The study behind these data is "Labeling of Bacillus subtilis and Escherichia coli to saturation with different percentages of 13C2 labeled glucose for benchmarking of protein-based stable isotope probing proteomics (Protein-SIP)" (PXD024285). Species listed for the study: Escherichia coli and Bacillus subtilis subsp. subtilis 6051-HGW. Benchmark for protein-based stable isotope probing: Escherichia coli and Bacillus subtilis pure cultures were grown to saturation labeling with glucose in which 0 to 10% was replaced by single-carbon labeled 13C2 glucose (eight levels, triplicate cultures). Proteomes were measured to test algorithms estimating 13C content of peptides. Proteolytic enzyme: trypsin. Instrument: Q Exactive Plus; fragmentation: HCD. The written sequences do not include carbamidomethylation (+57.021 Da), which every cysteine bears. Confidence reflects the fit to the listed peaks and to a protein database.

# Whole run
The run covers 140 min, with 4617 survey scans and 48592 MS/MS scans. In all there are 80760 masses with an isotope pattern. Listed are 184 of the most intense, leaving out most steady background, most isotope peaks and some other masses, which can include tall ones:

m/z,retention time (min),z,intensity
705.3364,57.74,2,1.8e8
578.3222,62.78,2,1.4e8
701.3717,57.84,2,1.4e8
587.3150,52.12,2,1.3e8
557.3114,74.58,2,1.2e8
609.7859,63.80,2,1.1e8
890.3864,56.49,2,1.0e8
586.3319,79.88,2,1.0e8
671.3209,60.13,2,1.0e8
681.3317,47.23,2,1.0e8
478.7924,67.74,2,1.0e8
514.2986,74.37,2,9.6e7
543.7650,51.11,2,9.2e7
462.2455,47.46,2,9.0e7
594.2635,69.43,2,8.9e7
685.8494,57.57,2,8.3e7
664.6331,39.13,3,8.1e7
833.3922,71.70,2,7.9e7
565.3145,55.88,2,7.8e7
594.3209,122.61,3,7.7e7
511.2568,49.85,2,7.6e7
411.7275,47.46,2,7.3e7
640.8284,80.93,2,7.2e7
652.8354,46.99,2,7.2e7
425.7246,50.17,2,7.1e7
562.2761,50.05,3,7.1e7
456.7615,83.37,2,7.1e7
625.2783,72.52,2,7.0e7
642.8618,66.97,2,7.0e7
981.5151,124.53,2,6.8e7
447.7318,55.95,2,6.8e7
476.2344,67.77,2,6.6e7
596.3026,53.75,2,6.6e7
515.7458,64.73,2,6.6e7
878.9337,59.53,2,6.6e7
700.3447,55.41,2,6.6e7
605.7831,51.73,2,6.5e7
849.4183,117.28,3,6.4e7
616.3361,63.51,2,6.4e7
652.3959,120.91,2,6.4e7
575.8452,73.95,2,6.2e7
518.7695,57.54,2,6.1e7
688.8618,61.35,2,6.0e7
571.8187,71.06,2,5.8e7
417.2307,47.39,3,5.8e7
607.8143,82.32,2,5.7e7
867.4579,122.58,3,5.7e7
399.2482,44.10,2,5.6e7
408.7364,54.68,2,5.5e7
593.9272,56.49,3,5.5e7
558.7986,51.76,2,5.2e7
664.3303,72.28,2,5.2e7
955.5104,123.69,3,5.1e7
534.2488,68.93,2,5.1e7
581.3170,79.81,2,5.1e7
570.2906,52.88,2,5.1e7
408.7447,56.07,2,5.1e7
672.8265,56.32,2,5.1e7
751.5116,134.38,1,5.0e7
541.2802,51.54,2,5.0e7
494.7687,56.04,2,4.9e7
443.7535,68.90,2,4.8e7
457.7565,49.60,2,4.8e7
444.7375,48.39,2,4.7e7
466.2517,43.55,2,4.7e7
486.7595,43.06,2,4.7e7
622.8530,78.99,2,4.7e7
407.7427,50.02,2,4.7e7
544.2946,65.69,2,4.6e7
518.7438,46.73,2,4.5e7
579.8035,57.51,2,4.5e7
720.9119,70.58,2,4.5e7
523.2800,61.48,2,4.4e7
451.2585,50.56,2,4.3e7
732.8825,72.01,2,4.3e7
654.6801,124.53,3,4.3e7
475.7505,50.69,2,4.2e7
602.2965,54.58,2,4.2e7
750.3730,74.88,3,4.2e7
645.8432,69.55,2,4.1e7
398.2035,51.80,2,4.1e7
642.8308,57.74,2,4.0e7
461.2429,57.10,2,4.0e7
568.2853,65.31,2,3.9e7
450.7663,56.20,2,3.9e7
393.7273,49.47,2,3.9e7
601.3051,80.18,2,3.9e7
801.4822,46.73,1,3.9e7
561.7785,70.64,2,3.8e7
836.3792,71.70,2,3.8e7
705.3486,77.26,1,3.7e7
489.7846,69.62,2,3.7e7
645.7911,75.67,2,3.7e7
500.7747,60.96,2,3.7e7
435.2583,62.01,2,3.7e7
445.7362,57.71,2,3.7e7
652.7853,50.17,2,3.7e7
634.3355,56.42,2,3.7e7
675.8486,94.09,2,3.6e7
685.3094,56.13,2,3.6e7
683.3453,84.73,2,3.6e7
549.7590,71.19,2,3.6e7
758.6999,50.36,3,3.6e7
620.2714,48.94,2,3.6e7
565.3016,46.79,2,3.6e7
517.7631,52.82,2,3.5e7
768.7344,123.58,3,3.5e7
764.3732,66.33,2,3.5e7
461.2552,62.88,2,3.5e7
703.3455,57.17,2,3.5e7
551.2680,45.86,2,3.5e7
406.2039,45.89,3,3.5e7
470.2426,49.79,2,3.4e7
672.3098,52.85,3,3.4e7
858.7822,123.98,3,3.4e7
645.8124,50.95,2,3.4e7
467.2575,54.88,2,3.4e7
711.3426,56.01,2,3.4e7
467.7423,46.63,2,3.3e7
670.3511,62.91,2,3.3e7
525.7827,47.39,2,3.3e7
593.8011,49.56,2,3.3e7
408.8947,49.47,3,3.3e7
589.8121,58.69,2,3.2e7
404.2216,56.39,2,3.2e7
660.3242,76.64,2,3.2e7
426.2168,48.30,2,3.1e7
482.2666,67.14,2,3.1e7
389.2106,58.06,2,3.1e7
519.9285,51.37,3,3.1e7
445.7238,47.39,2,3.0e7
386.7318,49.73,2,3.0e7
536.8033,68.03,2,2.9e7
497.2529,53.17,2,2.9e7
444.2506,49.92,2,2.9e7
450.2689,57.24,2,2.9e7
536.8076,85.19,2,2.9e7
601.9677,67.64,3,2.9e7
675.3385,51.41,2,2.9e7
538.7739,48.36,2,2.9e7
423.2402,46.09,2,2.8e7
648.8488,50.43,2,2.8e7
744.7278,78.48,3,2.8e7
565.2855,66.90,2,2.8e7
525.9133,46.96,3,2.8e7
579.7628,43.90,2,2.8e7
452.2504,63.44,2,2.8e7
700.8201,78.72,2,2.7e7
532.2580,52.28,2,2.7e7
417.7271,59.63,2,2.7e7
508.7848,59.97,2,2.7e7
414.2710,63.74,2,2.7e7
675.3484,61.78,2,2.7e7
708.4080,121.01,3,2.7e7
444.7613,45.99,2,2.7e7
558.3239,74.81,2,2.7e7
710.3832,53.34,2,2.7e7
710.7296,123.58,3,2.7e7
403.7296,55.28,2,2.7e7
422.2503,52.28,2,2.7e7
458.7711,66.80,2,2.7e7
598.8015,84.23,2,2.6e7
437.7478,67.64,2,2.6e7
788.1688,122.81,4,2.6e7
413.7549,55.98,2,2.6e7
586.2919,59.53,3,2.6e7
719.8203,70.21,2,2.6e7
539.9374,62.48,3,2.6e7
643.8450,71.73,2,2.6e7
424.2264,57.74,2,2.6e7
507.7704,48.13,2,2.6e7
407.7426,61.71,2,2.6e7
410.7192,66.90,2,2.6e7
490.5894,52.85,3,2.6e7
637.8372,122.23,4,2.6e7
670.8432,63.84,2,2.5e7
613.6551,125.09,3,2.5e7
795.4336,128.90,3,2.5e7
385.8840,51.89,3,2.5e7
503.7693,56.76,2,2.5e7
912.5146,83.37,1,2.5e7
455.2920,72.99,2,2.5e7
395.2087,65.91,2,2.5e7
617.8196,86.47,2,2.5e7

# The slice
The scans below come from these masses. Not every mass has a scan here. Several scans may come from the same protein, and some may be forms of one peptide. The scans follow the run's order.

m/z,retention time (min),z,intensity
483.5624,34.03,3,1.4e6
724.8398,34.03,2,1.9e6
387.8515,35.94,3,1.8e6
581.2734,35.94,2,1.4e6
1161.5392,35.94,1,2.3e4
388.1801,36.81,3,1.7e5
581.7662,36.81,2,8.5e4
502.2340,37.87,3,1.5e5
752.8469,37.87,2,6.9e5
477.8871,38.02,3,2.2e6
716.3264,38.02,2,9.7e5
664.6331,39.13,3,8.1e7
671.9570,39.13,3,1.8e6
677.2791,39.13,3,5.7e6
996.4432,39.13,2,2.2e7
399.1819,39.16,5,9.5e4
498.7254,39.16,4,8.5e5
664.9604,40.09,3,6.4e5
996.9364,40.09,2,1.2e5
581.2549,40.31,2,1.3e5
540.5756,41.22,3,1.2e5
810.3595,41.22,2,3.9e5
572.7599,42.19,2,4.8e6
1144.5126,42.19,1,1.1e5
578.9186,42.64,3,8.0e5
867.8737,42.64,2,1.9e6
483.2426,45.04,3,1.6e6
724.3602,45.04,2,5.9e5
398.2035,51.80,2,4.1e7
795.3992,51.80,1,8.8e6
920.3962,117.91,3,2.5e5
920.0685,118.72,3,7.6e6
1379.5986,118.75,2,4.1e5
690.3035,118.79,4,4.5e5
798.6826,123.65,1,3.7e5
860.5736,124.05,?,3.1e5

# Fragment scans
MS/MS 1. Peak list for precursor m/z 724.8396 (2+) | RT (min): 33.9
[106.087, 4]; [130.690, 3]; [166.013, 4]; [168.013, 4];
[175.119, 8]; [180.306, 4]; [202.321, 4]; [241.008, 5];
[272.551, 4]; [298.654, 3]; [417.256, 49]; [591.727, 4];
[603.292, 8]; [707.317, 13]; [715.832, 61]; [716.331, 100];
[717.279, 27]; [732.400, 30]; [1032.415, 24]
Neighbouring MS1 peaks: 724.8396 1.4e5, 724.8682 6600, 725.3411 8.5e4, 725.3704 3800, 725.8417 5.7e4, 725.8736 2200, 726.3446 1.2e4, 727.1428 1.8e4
Suggested sequence: QDRDSDSLDKNR
P(correct): 90%
Also possible: none in contention
Peak annotations:
175.12  y1
417.26  y3
603.29  y10 2+
715.83  parent-H2O 2+
716.33  parent-NH3 2+
717.28  b6
732.40  y6
1032.42  b9

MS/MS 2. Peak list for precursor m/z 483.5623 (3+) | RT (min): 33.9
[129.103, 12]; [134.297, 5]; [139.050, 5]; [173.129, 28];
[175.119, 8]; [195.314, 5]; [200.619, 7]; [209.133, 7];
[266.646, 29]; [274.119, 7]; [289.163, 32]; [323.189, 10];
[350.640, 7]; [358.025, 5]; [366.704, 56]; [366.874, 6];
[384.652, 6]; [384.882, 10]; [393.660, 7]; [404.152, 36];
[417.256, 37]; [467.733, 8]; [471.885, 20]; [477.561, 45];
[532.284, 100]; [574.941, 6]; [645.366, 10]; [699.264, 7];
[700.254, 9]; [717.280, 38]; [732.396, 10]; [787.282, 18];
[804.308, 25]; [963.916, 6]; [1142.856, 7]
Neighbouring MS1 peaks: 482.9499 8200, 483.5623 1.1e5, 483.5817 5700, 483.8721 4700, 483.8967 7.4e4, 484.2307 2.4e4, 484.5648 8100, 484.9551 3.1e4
Same neutral mass as scan 1, in a different charge state and at about the same time. Shared peaks include scan 1's b6, y1, y3 and y6.
Suggested sequence: QDRDSDSLDKNR
P(correct): 99%
Also possible: none in contention
Peak annotations:
175.12  y1
200.62  y3-NH3 2+
209.13  y3 2+
266.65  y4 2+
289.16  y2
323.19  y5 2+
366.70  y6 2+
393.66  b7-H2O 2+
417.26  y3
467.73  y8 2+
477.56  parent-H2O 3+
532.28  y4
645.37  y5
699.26  b6-H2O
700.25  b6-NH3
717.28  b6
732.40  y6
787.28  b7-NH3
804.31  b7

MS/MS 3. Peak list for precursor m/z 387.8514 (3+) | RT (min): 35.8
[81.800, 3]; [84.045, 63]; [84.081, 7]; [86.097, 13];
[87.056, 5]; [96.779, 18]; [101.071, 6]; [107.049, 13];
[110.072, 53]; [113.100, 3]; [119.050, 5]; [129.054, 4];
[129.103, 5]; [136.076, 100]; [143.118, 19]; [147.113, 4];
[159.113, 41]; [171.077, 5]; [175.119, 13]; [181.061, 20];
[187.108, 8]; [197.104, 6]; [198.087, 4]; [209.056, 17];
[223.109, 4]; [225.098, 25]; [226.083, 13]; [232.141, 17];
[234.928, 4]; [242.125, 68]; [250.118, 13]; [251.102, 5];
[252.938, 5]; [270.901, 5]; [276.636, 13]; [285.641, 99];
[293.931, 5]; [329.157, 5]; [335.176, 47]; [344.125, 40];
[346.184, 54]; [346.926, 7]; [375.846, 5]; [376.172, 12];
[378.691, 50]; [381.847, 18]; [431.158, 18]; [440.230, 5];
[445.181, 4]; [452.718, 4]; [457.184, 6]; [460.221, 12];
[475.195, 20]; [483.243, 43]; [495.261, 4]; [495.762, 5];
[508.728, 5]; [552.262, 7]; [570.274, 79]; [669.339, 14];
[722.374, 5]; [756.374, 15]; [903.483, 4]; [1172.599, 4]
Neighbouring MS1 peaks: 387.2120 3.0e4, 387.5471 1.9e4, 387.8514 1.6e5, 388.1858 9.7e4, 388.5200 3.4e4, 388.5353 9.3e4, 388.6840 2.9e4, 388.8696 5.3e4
Suggested sequence: QNYSVSHNGR
P(correct): 99%
Also possible: none in contention
Peak annotations:
84.05  immonium Q-NH3
87.06  immonium N
101.07  a1
110.07  immonium H
136.08  immonium Y
159.11  SV-CO internal
175.12  y1
187.11  SV internal
223.11  YS-CO internal
225.10  b2-H2O
226.08  b2-NH3
232.14  y2
242.13  y4 2+
251.10  YS internal
276.64  y5-H2O 2+
285.64  y5 2+
329.16  y3-NH3
335.18  y6 2+
346.18  y3
378.69  y7 2+
381.85  parent-H2O 3+
460.22  y8 2+
475.20  b4-H2O
483.24  y4
508.73  y9-NH3 2+
552.26  y5-H2O
570.27  y5
669.34  y6
756.37  y7

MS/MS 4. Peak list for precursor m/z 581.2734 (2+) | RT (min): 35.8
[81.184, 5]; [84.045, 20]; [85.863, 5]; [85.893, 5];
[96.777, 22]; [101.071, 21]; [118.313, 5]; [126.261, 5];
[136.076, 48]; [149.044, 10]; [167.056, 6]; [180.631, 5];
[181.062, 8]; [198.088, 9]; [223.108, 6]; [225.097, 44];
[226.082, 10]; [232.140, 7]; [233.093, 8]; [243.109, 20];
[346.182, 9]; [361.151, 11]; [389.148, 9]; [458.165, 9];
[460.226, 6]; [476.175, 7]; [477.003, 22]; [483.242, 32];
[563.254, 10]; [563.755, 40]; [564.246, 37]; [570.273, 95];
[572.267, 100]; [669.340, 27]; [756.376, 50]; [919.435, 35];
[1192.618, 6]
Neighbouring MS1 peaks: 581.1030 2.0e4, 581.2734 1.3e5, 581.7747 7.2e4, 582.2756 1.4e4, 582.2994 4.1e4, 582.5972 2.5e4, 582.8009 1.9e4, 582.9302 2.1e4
The same neutral mass as scan 3, in a different charge state and at about the same time. The peaks in common include scan 3's y2, y3, y4, y5, y6, y7 and y8 2+.
Suggested sequence: QNYSVSHNGR
P(correct): 99%
Also possible: none in contention
Peak annotations:
84.05  immonium Q-NH3
101.07  a1
136.08  immonium Y
225.10  b2-H2O
226.08  b2-NH3
232.14  y2
243.11  b2
346.18  y3
389.15  b3-NH3
460.23  y8 2+
476.18  b4-NH3
483.24  y4
570.27  y5
572.27  parent-H2O 2+
669.34  y6
756.38  y7
919.44  y8

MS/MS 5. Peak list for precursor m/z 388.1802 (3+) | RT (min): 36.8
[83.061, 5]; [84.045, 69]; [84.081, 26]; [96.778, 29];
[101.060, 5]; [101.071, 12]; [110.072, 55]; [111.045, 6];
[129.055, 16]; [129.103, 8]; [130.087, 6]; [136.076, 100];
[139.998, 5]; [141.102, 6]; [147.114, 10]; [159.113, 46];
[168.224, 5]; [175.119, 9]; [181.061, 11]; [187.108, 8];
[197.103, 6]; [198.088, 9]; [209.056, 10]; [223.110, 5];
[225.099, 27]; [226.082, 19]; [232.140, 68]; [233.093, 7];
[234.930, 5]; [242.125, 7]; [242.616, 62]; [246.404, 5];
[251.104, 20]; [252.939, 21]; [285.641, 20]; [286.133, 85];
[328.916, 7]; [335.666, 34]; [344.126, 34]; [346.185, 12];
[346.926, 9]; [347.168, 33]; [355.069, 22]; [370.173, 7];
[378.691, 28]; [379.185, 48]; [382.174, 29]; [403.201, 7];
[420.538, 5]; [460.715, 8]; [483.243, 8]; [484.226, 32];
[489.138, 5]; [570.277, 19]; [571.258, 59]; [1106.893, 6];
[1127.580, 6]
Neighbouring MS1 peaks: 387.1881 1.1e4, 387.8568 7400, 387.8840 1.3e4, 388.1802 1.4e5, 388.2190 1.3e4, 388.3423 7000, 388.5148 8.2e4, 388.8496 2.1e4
Relative to scan 3, this peptide measures about 0.99 Da heavier. Shared peaks include that scan's y1 and y2. Moved by the same mass, divided by the ion's charge: that scan's y3 to 347.17, y4 to 484.23, y4 2+ to 242.62, y5 to 571.26, y5 2+ to 286.13.
Suggested sequence: QNYSVSHN[Deamidated]GR
P(correct): 99%
Also possible: none in contention
Peak annotations:
84.05  immonium Q-NH3
101.07  a1
110.07  immonium H
136.08  immonium Y
159.11  SV-CO internal
175.12  y1
187.11  SV internal
223.11  YS-CO internal
225.10  b2-H2O
226.08  b2-NH3
232.14  y2
233.09  YS-H2O internal
242.62  y4 2+
251.10  YS internal
286.13  y5 2+
335.67  y6 2+
347.17  y3
370.17  y7-H2O 2+
379.19  y7 2+
382.17  parent-H2O 3+
460.72  y8 2+
484.23  y4
571.26  y5

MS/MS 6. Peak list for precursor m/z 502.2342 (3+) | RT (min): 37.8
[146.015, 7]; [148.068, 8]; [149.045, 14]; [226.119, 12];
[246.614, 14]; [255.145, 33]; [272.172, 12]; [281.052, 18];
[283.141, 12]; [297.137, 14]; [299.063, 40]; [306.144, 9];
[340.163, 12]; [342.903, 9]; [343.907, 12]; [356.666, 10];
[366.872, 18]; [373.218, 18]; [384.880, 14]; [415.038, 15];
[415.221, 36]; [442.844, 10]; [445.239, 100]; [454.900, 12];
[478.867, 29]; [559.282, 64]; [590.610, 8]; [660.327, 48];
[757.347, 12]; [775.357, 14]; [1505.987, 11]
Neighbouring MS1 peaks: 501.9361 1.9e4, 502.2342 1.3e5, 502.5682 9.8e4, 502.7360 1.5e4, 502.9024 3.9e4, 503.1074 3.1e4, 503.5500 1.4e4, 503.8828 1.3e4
Suggested sequence: PQNSTTTDTGETPR
P(correct): 99%
Also possible: none in contention
Peak annotations:
226.12  b2
255.15  y2-NH3
272.17  y2
340.16  b3
373.22  y3
559.28  y5
660.33  y6
757.35  y7-H2O
775.36  y7

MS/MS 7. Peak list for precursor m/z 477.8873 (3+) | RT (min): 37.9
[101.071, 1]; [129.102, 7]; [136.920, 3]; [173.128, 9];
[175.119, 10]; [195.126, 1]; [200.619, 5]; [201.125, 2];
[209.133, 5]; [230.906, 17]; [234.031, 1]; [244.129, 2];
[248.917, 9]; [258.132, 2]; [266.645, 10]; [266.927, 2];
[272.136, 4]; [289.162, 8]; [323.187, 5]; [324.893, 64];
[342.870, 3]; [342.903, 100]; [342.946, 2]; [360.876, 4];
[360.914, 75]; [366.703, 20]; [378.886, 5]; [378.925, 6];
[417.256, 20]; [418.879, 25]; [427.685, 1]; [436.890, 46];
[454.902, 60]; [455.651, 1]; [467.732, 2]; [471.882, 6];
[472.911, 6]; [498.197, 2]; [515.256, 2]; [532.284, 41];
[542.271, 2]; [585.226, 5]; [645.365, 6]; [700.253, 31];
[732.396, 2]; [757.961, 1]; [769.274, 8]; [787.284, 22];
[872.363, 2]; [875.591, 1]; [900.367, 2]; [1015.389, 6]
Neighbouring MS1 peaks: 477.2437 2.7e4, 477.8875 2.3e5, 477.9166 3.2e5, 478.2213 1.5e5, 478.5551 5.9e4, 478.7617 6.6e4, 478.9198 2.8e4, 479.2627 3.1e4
Compared with scan 1, the neutral mass is about 17.02 Da lighter. The peaks in common include scan 1's y1, y3 and y6. Moved by the same mass: that scan's b6 to 700.25, b9 to 1015.39.
Suggested sequence: [Gln->pyro-Glu]-QDRDSDSLDKNR
P(correct): 99%
Also possible: none in contention
Peak annotations:
101.07  immonium Q
175.12  y1
200.62  y3-NH3 2+
209.13  y3 2+
258.13  y4-NH3 2+
266.65  y4 2+
272.14  y2-NH3
289.16  y2
323.19  y5 2+
366.70  y6 2+
417.26  y3
467.73  y8 2+
471.88  parent-H2O 3+
498.20  b4
515.26  y4-NH3
532.28  y4
585.23  b5
645.37  y5
700.25  b6
732.40  y6
769.27  b7-H2O
787.28  b7
900.37  b8
1015.39  b9

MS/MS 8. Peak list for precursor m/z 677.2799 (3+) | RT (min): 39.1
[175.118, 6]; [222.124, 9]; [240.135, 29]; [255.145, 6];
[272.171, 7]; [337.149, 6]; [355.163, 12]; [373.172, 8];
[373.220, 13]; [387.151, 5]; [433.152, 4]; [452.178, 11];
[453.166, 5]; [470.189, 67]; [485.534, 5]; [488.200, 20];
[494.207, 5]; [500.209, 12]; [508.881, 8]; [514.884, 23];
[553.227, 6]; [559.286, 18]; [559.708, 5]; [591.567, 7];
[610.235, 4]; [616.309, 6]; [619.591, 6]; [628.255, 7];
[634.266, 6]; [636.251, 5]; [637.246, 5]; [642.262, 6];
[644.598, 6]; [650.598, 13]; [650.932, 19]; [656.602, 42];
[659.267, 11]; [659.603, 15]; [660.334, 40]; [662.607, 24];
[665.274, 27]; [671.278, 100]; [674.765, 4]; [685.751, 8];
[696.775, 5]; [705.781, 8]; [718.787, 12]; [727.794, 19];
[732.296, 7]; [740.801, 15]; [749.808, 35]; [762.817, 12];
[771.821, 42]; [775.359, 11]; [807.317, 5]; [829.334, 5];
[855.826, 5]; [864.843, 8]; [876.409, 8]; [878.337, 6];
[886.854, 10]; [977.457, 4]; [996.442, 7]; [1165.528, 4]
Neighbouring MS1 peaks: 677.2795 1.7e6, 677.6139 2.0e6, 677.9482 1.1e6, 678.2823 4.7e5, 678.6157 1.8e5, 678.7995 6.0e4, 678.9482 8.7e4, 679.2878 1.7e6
Suggested sequence: unidentified

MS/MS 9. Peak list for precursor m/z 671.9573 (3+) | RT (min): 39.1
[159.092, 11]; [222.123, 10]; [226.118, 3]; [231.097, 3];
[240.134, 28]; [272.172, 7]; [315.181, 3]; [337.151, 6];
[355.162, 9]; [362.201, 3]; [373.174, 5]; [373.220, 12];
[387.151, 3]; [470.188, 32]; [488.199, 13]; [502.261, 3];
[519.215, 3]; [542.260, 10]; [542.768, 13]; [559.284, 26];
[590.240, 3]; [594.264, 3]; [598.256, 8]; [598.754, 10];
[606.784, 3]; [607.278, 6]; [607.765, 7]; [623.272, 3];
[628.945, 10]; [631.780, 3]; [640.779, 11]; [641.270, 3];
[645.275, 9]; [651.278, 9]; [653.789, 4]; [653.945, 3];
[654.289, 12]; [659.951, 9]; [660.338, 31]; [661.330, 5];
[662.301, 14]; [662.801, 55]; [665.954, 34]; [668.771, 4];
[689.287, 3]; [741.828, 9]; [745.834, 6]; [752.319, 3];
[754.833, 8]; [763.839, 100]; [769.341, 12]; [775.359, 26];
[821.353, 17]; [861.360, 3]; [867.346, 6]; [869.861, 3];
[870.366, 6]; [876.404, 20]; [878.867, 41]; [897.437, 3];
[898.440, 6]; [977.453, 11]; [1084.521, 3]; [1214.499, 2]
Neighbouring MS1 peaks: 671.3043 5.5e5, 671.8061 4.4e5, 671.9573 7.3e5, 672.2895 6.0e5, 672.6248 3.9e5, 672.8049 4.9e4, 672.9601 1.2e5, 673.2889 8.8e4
Suggested sequence: no reliable match

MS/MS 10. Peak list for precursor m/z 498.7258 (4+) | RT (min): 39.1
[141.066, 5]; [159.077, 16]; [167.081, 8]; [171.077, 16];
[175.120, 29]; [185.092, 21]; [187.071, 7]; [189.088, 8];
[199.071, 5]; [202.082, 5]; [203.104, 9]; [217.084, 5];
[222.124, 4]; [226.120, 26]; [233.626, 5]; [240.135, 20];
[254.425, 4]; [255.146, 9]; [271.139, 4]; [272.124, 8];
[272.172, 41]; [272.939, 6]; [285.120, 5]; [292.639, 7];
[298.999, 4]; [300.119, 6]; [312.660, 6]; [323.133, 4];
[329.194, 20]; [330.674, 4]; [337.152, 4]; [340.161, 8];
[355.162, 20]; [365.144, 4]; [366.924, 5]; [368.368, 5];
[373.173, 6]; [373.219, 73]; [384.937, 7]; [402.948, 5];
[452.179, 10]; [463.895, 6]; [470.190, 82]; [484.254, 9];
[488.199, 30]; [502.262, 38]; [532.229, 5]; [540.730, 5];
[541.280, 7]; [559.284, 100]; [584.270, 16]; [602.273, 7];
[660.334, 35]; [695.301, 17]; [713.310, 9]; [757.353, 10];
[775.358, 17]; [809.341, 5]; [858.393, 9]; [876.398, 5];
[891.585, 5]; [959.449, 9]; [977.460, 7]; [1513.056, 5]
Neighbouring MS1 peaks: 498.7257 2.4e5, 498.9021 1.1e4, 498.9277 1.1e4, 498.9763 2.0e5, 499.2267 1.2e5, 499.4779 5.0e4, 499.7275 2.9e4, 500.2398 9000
Against scan 6, the neutral mass is about 487.19 Da heavier. Shared peaks include that scan's y2, y3, y5, y6 and y7. Shifted by that mass: that scan's b2 to 713.31 (b6 here).
Suggested sequence: EKDDPQNSTTTDTGETPR
P(correct): 99%
Also possible: none in contention
Peak annotations:
141.07  TG-H2O internal
159.08  TG internal
171.08  ST-H2O internal
175.12  y1
185.09  TT-H2O internal
187.07  GE internal
189.09  ST internal
199.07  TD-H2O internal
202.08  NS internal
203.10  TT internal
217.08  TD internal
226.12  PQ internal
240.14  b2-H2O
255.15  y2-NH3
271.14  y5-H2O 2+
272.17  y2
330.67  y6 2+
340.16  PQN internal
355.16  b3-H2O
373.17  b3
373.22  y3
470.19  b4-H2O
484.25  y4-H2O
488.20  b4
502.26  y4
541.28  y5-H2O
559.28  y5
660.33  y6
695.30  b6-H2O
713.31  b6
757.35  y7-H2O
775.36  y7
809.34  b7-H2O
858.39  y8-H2O
876.40  y8
959.45  y9-H2O
977.46  y9

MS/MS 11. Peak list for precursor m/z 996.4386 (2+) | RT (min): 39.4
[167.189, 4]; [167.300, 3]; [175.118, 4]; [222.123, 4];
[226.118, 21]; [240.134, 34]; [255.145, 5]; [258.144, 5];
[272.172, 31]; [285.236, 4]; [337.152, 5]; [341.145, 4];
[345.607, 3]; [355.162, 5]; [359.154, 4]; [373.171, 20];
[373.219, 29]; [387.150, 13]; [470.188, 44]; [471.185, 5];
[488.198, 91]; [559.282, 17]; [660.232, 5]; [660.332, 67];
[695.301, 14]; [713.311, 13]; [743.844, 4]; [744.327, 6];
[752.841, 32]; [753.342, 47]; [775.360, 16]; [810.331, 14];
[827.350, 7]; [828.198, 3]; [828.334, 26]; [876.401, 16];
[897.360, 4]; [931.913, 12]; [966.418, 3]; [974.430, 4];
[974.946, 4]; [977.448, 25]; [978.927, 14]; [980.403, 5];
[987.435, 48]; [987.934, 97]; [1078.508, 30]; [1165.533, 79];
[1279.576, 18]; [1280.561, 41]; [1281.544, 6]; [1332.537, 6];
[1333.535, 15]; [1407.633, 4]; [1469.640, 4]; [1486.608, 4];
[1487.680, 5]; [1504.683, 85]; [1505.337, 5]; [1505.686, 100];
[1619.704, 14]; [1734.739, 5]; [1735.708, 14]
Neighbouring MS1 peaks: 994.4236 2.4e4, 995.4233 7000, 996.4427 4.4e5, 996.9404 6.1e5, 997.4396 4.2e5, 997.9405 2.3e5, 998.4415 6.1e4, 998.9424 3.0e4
The same neutral mass as scan 10, in a different charge state and at about the same time. Recurring here: scan 10's y1, y2, y3, y5, y6, y7, y8 and y9.
Suggested sequence: EKDDPQNSTTTDTGETPR
P(correct): 99%
Also possible: none in contention
Peak annotations:
175.12  y1
226.12  PQ internal
240.13  b2-H2O
255.15  y2-NH3
258.14  b2
272.17  y2
341.15  DPQ internal
355.16  b3-H2O
359.15  KDD internal
373.17  b3
373.22  y3
470.19  b4-H2O
488.20  b4
559.28  y5
660.33  y6
695.30  b6-H2O
713.31  b6
743.84  y14-H2O 2+
744.33  y14-NH3 2+
752.84  y14 2+
753.34  y14 2+ isotope
775.36  y7
810.33  b15 2+
827.35  b7
876.40  y8
897.36  b8-NH3
931.91  y17 2+
977.45  y9
987.44  parent-H2O 2+
987.93  parent-NH3 2+
1078.51  y10
1165.53  y11
1279.58  y12
1332.54  b12
1407.63  y13
1504.68  y14
1505.69  y14 isotope
1619.70  y15
1734.74  y16

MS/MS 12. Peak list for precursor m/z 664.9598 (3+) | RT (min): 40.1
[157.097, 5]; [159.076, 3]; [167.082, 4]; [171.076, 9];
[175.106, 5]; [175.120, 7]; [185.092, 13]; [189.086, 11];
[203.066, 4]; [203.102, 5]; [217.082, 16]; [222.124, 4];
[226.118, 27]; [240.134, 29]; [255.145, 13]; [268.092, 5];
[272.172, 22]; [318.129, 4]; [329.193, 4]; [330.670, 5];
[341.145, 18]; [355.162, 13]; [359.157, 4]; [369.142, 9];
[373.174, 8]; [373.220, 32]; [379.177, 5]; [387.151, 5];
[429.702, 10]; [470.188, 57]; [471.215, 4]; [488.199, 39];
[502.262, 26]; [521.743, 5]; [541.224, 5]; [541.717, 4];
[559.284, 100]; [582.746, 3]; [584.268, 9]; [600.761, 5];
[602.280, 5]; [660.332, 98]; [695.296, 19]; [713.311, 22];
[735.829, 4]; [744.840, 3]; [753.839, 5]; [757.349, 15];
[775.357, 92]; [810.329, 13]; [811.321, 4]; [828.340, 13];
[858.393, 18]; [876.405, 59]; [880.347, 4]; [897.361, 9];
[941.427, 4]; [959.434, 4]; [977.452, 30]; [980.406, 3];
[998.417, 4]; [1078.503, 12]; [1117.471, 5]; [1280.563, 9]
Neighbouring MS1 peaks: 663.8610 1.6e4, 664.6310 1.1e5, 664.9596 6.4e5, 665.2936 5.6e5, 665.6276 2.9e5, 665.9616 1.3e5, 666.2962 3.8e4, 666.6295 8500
Against scan 10, this peptide measures about 0.98 Da heavier. Shared peaks include that scan's y3, y4, y5, y6, y6 2+, y7, y8 and y9.
Suggested sequence: EKDDPQN[Deamidated]STTTDTGETPR
P(correct): 99%
Also possible: none in contention
Peak annotations:
159.08  TG internal
171.08  ST-H2O internal
175.11  TT-CO internal
175.12  y1
185.09  TT-H2O internal
189.09  ST internal
203.07  N[Deamidated]S internal
203.10  TT internal
217.08  TD internal
226.12  PQ internal
240.13  b2-H2O
255.15  y2-NH3
272.17  y2
318.13  TTD internal
330.67  y6 2+
341.15  DPQ internal
355.16  b3-H2O
359.16  KDD internal
373.17  b3
373.22  y3
379.18  y7-H2O 2+
429.70  y8-H2O 2+
470.19  b4-H2O
488.20  b4
502.26  y4
559.28  y5
600.76  b11-H2O 2+
660.33  y6
695.30  b6-H2O
713.31  b6
757.35  y7-H2O
775.36  y7
810.33  b7-H2O
811.32  b7-NH3
828.34  b7
858.39  y8-H2O
876.41  y8
897.36  b8-H2O
959.43  y9-H2O
977.45  y9
998.42  b9-H2O
1078.50  y10
1117.47  b10
1280.56  y12

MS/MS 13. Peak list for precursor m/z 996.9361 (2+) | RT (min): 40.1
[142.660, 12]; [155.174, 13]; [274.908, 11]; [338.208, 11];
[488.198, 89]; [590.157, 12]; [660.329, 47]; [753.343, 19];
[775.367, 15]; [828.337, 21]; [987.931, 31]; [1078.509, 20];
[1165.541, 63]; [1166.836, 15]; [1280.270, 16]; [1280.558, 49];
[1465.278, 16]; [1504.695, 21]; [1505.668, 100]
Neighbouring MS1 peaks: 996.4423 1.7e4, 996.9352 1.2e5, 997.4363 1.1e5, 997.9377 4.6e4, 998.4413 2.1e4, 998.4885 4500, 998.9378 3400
Same neutral mass as scan 12, in a different charge state and at about the same time. Shared peaks include scan 12's b4, b7, y6, y7, y10 and y12.
Suggested sequence: EKDDPQN[Deamidated]STTTDTGETPR
P(correct): 90%
Also possible: none in contention
Peak annotations:
488.20  b4
660.33  y6
753.34  y14 2+
775.37  y7
828.34  b7
987.93  parent-H2O 2+
1078.51  y10
1165.54  y11
1280.56  y12
1505.67  y14

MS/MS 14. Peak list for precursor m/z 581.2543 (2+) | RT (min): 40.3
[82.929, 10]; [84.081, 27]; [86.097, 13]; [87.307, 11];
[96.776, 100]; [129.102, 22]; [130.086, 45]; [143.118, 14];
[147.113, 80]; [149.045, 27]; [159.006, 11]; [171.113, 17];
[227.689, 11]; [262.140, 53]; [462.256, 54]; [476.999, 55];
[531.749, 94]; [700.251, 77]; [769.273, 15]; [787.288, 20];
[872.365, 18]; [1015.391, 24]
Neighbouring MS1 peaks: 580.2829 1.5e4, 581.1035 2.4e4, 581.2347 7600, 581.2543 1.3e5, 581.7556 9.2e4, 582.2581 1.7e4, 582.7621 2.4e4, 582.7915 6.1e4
Against scan 7, this peptide measures about 270.15 Da lighter. The peaks in common include that scan's b6, b7 and b9. Moved by the same mass: that scan's y3 to 147.11 (y1 here), y4 to 262.14 (y2 here), y6 to 462.26 (y4 here).
Suggested sequence: [Gln->pyro-Glu]-QDRDSDSLDK
P(correct): 90%
Also possible: none in contention
Peak annotations:
84.08  immonium K-NH3
86.10  immonium L/I
129.10  y1-H2O
130.09  y1-NH3
147.11  y1
262.14  y2
462.26  y4
700.25  b6
769.27  b7-H2O
787.29  b7
1015.39  b9

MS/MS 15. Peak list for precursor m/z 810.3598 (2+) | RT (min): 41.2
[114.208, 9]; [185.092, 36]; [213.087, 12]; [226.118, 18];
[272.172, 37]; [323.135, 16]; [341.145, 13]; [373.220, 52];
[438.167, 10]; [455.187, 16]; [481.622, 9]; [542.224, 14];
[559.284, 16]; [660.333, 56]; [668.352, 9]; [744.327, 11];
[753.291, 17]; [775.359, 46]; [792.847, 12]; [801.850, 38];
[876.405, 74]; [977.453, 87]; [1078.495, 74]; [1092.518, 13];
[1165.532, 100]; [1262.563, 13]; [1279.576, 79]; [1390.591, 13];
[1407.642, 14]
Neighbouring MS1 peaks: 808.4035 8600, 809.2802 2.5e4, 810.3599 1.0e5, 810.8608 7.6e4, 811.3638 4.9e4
Compared with scan 6, the neutral mass is about 115.02 Da heavier. Shared peaks include that scan's y2, y3, y5, y6 and y7. Shifted by that mass: scan 6's b2 to 341.15 (b3 here), b3 to 455.19 (b4 here).
Suggested sequence: DPQNSTTTDTGETPR
P(correct): 99%
Also possible: none in contention
Peak annotations:
185.09  a2
213.09  b2
226.12  PQ internal
272.17  y2
323.14  b3-H2O
341.15  b3
373.22  y3
438.17  b4-NH3
455.19  b4
542.22  b5
559.28  y5
660.33  y6
775.36  y7
801.85  parent-NH3 2+
876.41  y8
977.45  y9
1078.50  y10
1165.53  y11
1262.56  y12-NH3
1279.58  y12
1407.64  y13

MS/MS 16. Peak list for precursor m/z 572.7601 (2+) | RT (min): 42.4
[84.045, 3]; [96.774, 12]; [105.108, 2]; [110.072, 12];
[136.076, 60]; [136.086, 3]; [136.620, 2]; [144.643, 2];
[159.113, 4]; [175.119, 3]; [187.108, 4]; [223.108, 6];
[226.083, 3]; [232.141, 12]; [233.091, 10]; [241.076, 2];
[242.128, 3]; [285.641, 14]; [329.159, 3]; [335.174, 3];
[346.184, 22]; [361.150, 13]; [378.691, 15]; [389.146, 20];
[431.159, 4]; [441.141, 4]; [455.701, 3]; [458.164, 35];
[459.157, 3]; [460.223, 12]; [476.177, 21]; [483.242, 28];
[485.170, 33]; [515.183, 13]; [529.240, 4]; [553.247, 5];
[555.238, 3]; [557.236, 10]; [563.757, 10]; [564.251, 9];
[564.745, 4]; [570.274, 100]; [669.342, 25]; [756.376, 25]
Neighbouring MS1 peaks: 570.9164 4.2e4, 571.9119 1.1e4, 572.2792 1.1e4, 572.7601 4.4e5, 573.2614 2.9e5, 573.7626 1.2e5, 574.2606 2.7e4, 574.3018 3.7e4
Relative to scan 4, the neutral mass is about 17.03 Da lighter. Shared peaks include scan 4's y2, y3, y4, y5, y6, y7 and y8 2+. Moved by the same mass: scan 4's b2 to 226.08.
Suggested sequence: [Gln->pyro-Glu]-QNYSVSHNGR
P(correct): 99%
Also possible: none in contention
Peak annotations:
84.05  a1
110.07  immonium H
136.08  immonium Y
159.11  SV-CO internal
175.12  y1
187.11  SV internal
226.08  b2
232.14  y2
285.64  y5 2+
329.16  y3-NH3
335.17  y6 2+
346.18  y3
361.15  a3
378.69  y7 2+
389.15  b3
458.16  b4-H2O
460.22  y8 2+
476.18  b4
483.24  y4
553.25  y5-NH3
557.24  b5-H2O
563.76  parent-H2O 2+
564.25  parent-NH3 2+
570.27  y5
669.34  y6
756.38  y7

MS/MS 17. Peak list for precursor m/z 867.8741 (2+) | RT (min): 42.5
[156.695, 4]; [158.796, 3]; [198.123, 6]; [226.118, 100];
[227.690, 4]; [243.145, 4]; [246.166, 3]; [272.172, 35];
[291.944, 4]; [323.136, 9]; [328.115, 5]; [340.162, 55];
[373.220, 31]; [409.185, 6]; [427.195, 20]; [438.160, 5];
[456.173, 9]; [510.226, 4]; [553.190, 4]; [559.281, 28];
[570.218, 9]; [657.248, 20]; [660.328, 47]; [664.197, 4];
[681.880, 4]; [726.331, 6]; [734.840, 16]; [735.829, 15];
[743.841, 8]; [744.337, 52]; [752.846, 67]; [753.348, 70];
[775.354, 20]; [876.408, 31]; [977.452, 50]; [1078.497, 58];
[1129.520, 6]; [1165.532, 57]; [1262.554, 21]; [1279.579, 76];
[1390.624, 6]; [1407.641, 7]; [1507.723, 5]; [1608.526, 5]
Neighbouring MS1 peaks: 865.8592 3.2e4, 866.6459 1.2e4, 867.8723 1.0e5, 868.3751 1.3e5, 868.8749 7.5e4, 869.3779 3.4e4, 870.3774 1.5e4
Relative to scan 15, this peptide measures about 115.03 Da heavier. The peaks in common include scan 15's y6, y7, y8, y9, y10, y11, y12 and y13. Shifted by that mass: scan 15's b2 to 328.12 (b3 here), b3 to 456.17 (b4 here), b4 to 570.22 (b5 here), b5 to 657.25 (b6 here).
Suggested sequence: DDPQNSTTTDTGETPR
P(correct): 99%
Also possible: none in contention
Peak annotations:
198.12  PQ-CO internal
226.12  PQ internal
272.17  y2
328.12  b3
340.16  PQN internal
373.22  y3
427.20  PQNS internal
438.16  b4-H2O
456.17  b4
553.19  b5-NH3
559.28  y5
570.22  b5
657.25  b6
660.33  y6
743.84  y14-H2O 2+
744.34  y14-NH3 2+
752.85  y14 2+
753.35  y14 2+ isotope
775.35  y7
876.41  y8
977.45  y9
1078.50  y10
1165.53  y11
1262.55  y12-NH3
1279.58  y12
1390.62  y13-NH3
1407.64  y13

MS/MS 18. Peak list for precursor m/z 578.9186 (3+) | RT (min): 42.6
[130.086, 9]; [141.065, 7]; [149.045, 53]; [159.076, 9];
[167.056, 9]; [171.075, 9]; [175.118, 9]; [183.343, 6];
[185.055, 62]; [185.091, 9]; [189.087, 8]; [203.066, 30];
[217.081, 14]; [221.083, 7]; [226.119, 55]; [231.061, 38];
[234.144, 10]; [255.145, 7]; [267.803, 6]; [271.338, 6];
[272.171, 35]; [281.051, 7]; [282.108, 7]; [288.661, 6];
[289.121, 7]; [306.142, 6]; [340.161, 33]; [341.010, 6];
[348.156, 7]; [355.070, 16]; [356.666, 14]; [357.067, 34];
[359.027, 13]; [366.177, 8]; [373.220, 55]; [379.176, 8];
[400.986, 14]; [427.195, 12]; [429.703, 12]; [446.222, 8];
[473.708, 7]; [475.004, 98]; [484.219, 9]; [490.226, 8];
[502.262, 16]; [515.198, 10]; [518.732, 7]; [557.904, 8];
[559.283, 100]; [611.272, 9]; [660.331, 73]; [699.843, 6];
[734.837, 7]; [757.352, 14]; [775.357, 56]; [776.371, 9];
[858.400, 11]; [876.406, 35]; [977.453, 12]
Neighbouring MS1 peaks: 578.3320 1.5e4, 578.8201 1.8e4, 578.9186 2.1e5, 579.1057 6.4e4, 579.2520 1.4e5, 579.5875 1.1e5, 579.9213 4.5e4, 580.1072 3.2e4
The same neutral mass as scan 17, in a different charge state and at about the same time. The peaks in common include that scan's y2, y3, y5, y6, y7, y8 and y9.
Suggested sequence: DDPQNSTTTDTGETPR
P(correct): 99%
Also possible: none in contention
Peak annotations:
141.07  TG-H2O internal
159.08  TG internal
171.08  ST-H2O internal
175.12  y1
189.09  ST internal
203.07  a2
217.08  TD internal
226.12  PQ internal
231.06  b2
255.15  y2-NH3
272.17  y2
340.16  PQN internal
373.22  y3
379.18  y7-H2O 2+
427.20  PQNS internal
429.70  y8-H2O 2+
502.26  y4
559.28  y5
660.33  y6
757.35  y7-H2O
775.36  y7
858.40  y8-H2O
876.41  y8
977.45  y9

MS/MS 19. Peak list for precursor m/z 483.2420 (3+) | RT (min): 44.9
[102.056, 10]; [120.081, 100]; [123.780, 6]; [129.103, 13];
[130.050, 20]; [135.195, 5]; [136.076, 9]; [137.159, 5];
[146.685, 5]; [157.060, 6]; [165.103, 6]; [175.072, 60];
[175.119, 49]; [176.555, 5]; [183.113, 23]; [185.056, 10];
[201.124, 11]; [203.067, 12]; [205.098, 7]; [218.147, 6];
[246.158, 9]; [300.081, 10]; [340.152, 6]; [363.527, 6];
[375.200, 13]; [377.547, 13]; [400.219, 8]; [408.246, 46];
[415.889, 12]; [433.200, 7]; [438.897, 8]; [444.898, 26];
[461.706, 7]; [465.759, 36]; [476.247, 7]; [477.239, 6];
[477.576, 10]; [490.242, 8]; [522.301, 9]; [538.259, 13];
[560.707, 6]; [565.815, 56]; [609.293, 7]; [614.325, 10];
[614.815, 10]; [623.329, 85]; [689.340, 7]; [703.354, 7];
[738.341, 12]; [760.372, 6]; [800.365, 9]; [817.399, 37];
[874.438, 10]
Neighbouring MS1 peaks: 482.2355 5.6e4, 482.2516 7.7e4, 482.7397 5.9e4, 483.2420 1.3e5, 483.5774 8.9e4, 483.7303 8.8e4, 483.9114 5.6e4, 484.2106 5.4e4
Suggested sequence: DSDSLDKNRLER
P(correct): 99%
Also possible: none in contention
Peak annotations:
102.06  immonium E
175.07  a2
175.12  y1
183.11  SL-H2O internal
185.06  b2-H2O
201.12  SL internal
203.07  b2
300.08  b3-H2O
377.55  y9 3+
400.22  y3-NH3
408.25  y6 2+
415.89  y10 3+
444.90  y11 3+
465.76  y7 2+
477.24  parent-H2O 3+
477.58  parent-H2O 3+ isotope
522.30  y8 2+
565.82  y9 2+
614.33  y10-H2O 2+
614.82  y10-NH3 2+
623.33  y10 2+

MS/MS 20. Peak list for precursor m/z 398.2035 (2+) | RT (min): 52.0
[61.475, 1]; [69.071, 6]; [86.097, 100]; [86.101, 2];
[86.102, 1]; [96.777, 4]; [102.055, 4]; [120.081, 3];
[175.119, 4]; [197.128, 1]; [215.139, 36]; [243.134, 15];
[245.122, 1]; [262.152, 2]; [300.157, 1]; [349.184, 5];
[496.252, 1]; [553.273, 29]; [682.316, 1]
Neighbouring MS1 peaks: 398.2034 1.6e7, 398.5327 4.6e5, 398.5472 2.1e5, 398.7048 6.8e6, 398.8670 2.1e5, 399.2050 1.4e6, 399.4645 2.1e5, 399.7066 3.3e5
Suggested sequence: IEGFSSR
P(correct): 99%
Also possible: none in contention
Peak annotations:
86.10  immonium L/I
102.06  immonium E
120.08  immonium F
175.12  y1
215.14  a2
243.13  b2
245.12  y2-NH3
262.15  y2
300.16  b3
349.18  y3
496.25  y4
553.27  y5
682.32  y6

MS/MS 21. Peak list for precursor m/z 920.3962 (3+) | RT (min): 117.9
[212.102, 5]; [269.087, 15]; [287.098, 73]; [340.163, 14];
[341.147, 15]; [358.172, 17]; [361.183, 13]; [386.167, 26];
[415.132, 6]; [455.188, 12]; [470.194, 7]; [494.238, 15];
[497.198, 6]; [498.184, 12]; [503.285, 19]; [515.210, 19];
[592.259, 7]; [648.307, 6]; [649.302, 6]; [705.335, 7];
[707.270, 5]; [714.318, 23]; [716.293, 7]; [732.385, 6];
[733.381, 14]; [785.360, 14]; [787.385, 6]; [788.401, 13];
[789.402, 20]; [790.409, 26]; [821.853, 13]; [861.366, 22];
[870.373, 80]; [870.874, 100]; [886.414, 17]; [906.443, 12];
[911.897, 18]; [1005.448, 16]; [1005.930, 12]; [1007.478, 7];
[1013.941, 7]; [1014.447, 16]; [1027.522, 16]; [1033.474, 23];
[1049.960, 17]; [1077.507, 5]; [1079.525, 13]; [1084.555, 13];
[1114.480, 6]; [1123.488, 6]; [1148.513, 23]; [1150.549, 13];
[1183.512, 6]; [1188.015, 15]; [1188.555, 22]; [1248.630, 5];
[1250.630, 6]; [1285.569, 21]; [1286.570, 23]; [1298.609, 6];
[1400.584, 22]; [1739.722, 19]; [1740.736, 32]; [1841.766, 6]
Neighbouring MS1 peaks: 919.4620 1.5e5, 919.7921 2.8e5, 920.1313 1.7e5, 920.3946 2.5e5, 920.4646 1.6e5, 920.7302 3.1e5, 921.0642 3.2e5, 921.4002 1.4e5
Suggested sequence: DGNVEFAWTPNQN[Deamidated]HDFTAGYGFDR
P(correct): 85%
Also possible: DGNVEFAWTPN[Deamidated]QNHDFTAGYGFDR (10%)
Localization is not certain.
Peak annotations (top candidate):
212.10  PN internal
269.09  b3-H2O
287.10  b3
340.16  PNQ internal
358.17  a4
386.17  b4
455.19  PNQN[Deamidated] internal
494.24  y4
497.20  b5-H2O
498.18  b5-NH3
515.21  b5
707.27  PNQN[Deamidated]HD internal
714.32  y6
716.29  b7-NH3
785.36  y7
821.85  y14 2+
861.37  y15-H2O 2+
870.37  y15 2+
870.87  y15 2+ isotope
886.41  y8
911.90  y16-H2O 2+
1013.94  y17 2+
1014.45  b18-H2O 2+
1033.47  y9
1114.48  y19-NH3 2+
1148.51  y10
1285.57  y11
1286.57  y11 isotope
1400.58  y12
1739.72  y15
1740.74  y15 isotope

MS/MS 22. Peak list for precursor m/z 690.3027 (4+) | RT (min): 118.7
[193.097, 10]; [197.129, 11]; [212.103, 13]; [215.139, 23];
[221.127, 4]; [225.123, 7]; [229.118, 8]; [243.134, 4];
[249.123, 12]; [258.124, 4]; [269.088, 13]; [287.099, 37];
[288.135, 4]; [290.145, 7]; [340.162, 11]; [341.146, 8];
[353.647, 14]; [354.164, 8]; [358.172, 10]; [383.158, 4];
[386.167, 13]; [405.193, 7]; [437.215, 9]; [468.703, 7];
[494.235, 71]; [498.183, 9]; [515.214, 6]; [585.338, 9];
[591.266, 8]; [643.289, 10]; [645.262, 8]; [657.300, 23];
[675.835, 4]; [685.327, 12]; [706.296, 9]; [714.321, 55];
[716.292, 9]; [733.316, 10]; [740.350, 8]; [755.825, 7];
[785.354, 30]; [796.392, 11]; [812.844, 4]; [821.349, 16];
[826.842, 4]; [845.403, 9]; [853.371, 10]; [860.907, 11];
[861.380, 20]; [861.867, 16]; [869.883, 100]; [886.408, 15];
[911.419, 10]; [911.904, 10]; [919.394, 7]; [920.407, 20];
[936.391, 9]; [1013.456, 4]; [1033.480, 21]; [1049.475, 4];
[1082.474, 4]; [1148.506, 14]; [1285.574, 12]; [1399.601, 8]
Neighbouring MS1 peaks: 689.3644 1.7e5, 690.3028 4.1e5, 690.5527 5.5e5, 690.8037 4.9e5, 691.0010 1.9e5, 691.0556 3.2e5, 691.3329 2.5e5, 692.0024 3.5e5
Against scan 21, the neutral mass is about 0.99 Da lighter. Recurring here: scan 21's b5, y4, y6, y7, y8, y9, y10 and y11. Shifted by that mass, divided by the ion's charge: scan 21's y12 to 1399.60, y14 2+ to 821.35, y15 2+ to 869.88, y17 2+ to 1013.46.
Suggested sequence: DGNVEFAWTPNQNHDFTAGYGFDR
P(correct): 99%
Also possible: none in contention
Peak annotations:
212.10  PN internal
221.13  FT-CO internal
229.12  VE internal
249.12  FT internal
258.12  AW internal
269.09  b3-H2O
287.10  b3
288.14  WT internal
290.15  y2
340.16  PNQ internal
358.17  a4
386.17  b4
405.19  FAW internal
437.22  y3
494.24  y4
498.18  b5-NH3
515.21  b5
591.27  PNQNH internal
643.29  y11 2+
645.26  b6-NH3
657.30  y5
706.30  PNQNHD internal
714.32  y6
716.29  b7-NH3
733.32  b7
755.83  y13-NH3 2+
785.35  y7
812.84  y14-NH3 2+
821.35  y14 2+
861.38  y15-NH3 2+
869.88  y15 2+
886.41  y8
911.90  y16-NH3 2+
919.39  b8
920.41  y16 2+
1013.46  y17 2+
1033.48  y9
1148.51  y10
1285.57  y11
1399.60  y12

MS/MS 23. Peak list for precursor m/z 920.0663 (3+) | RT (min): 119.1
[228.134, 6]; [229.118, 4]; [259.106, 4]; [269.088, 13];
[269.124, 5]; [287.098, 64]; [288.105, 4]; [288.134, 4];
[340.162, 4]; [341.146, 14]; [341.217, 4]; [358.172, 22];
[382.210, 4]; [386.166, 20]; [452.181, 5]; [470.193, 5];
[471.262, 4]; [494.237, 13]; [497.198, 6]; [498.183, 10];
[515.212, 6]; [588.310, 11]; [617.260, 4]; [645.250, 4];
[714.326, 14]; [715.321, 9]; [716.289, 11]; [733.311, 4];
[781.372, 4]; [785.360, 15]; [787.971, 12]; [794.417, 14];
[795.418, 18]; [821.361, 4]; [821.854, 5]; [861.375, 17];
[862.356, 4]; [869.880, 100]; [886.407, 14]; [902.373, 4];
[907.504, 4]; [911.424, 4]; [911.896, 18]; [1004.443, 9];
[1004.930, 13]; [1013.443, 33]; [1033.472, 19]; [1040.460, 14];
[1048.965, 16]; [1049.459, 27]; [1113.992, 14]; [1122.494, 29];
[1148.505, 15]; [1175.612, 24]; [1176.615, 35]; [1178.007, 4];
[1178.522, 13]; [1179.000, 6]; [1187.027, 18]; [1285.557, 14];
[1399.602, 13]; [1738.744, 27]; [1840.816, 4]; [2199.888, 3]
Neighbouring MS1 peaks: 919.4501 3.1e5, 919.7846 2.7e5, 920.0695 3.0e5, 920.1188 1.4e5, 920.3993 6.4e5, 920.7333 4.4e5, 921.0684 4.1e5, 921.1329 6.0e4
The same neutral mass as scan 22, at another charge and at about the same time. Shared peaks include that scan's y8, y9, y10, y11, y12, y14 2+, y15 2+ and y17 2+.
Suggested sequence: DGNVEFAWTPNQNHDFTAGYGFDR
P(correct): 99%
Also possible: none in contention
Peak annotations:
229.12  VE internal
259.11  a3
269.09  b3-H2O
287.10  b3
288.13  WT internal
340.16  PNQ internal
358.17  a4
386.17  b4
494.24  y4
497.20  b5-H2O
498.18  b5-NH3
515.21  b5
645.25  b6-NH3
714.33  y6
716.29  b7-NH3
733.31  b7
785.36  y7
821.36  y14 2+
861.38  y15-NH3 2+
869.88  y15 2+
886.41  y8
902.37  b8-NH3
911.90  y16-NH3 2+
1004.44  y17-H2O 2+
1004.93  y17-NH3 2+
1013.44  y17 2+
1033.47  y9
1040.46  y18-NH3 2+
1048.97  y18 2+
1049.46  y18 2+ isotope
1113.99  y19-NH3 2+
1122.49  y19 2+
1148.51  y10
1178.01  y20-H2O 2+
1178.52  y20-NH3 2+
1187.03  y20 2+
1285.56  y11
1399.60  y12
1738.74  y15

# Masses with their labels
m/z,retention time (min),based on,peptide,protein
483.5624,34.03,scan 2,QDRDSDSLDKNR,cirA
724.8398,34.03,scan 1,QDRDSDSLDKNR,cirA
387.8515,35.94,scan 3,QNYSVSHNGR,cirA
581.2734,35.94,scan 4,QNYSVSHNGR,cirA
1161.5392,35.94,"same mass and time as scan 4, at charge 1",QNYSVSHNGR,cirA
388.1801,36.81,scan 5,QNYSVSHN[Deamidated]GR,cirA
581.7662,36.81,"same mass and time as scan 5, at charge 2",QNYSVSHN[Deamidated]GR,cirA
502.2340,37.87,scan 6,PQNSTTTDTGETPR,cirA
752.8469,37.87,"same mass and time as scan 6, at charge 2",PQNSTTTDTGETPR,cirA
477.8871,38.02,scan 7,[Gln->pyro-Glu]-QDRDSDSLDKNR,cirA
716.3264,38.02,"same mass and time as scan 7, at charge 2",[Gln->pyro-Glu]-QDRDSDSLDKNR,cirA
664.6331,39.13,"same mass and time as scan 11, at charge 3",EKDDPQNSTTTDTGETPR,cirA
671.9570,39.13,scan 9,unknown,-
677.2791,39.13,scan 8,unknown,-
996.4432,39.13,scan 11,EKDDPQNSTTTDTGETPR,cirA
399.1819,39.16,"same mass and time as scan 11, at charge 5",EKDDPQNSTTTDTGETPR,cirA
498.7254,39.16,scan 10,EKDDPQNSTTTDTGETPR,cirA
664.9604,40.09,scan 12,EKDDPQN[Deamidated]STTTDTGETPR,cirA
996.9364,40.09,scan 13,EKDDPQN[Deamidated]STTTDTGETPR,cirA
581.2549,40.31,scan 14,[Gln->pyro-Glu]-QDRDSDSLDK,cirA
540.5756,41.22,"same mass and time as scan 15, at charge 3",DPQNSTTTDTGETPR,cirA
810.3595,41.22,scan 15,DPQNSTTTDTGETPR,cirA
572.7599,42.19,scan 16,[Gln->pyro-Glu]-QNYSVSHNGR,cirA
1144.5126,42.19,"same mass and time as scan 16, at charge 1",[Gln->pyro-Glu]-QNYSVSHNGR,cirA
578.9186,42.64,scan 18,DDPQNSTTTDTGETPR,cirA
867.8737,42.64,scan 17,DDPQNSTTTDTGETPR,cirA
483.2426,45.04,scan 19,DSDSLDKNRLER,cirA
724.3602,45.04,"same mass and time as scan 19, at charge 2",DSDSLDKNRLER,cirA
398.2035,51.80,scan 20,IEGFSSR,cirA
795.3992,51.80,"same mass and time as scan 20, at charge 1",IEGFSSR,cirA
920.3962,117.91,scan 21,DGNVEFAWTPNQN[Deamidated]HDFTAGYGFDR (site uncertain),cirA
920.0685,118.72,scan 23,DGNVEFAWTPNQNHDFTAGYGFDR,cirA
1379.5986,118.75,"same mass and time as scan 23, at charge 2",DGNVEFAWTPNQNHDFTAGYGFDR,cirA
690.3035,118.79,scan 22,DGNVEFAWTPNQNHDFTAGYGFDR,cirA
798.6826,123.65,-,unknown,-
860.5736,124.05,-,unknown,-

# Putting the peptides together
- Scans 1, 2, 3, 4, 5, 6, 7, 10, 11, 12, 13, 14, 15, 16, 17, 18, 19, 20, 21, 22 and 23: 10 peptides of Colicin I receptor (cirA, P17315). These scans cover residues 211-284 of its 663 residues.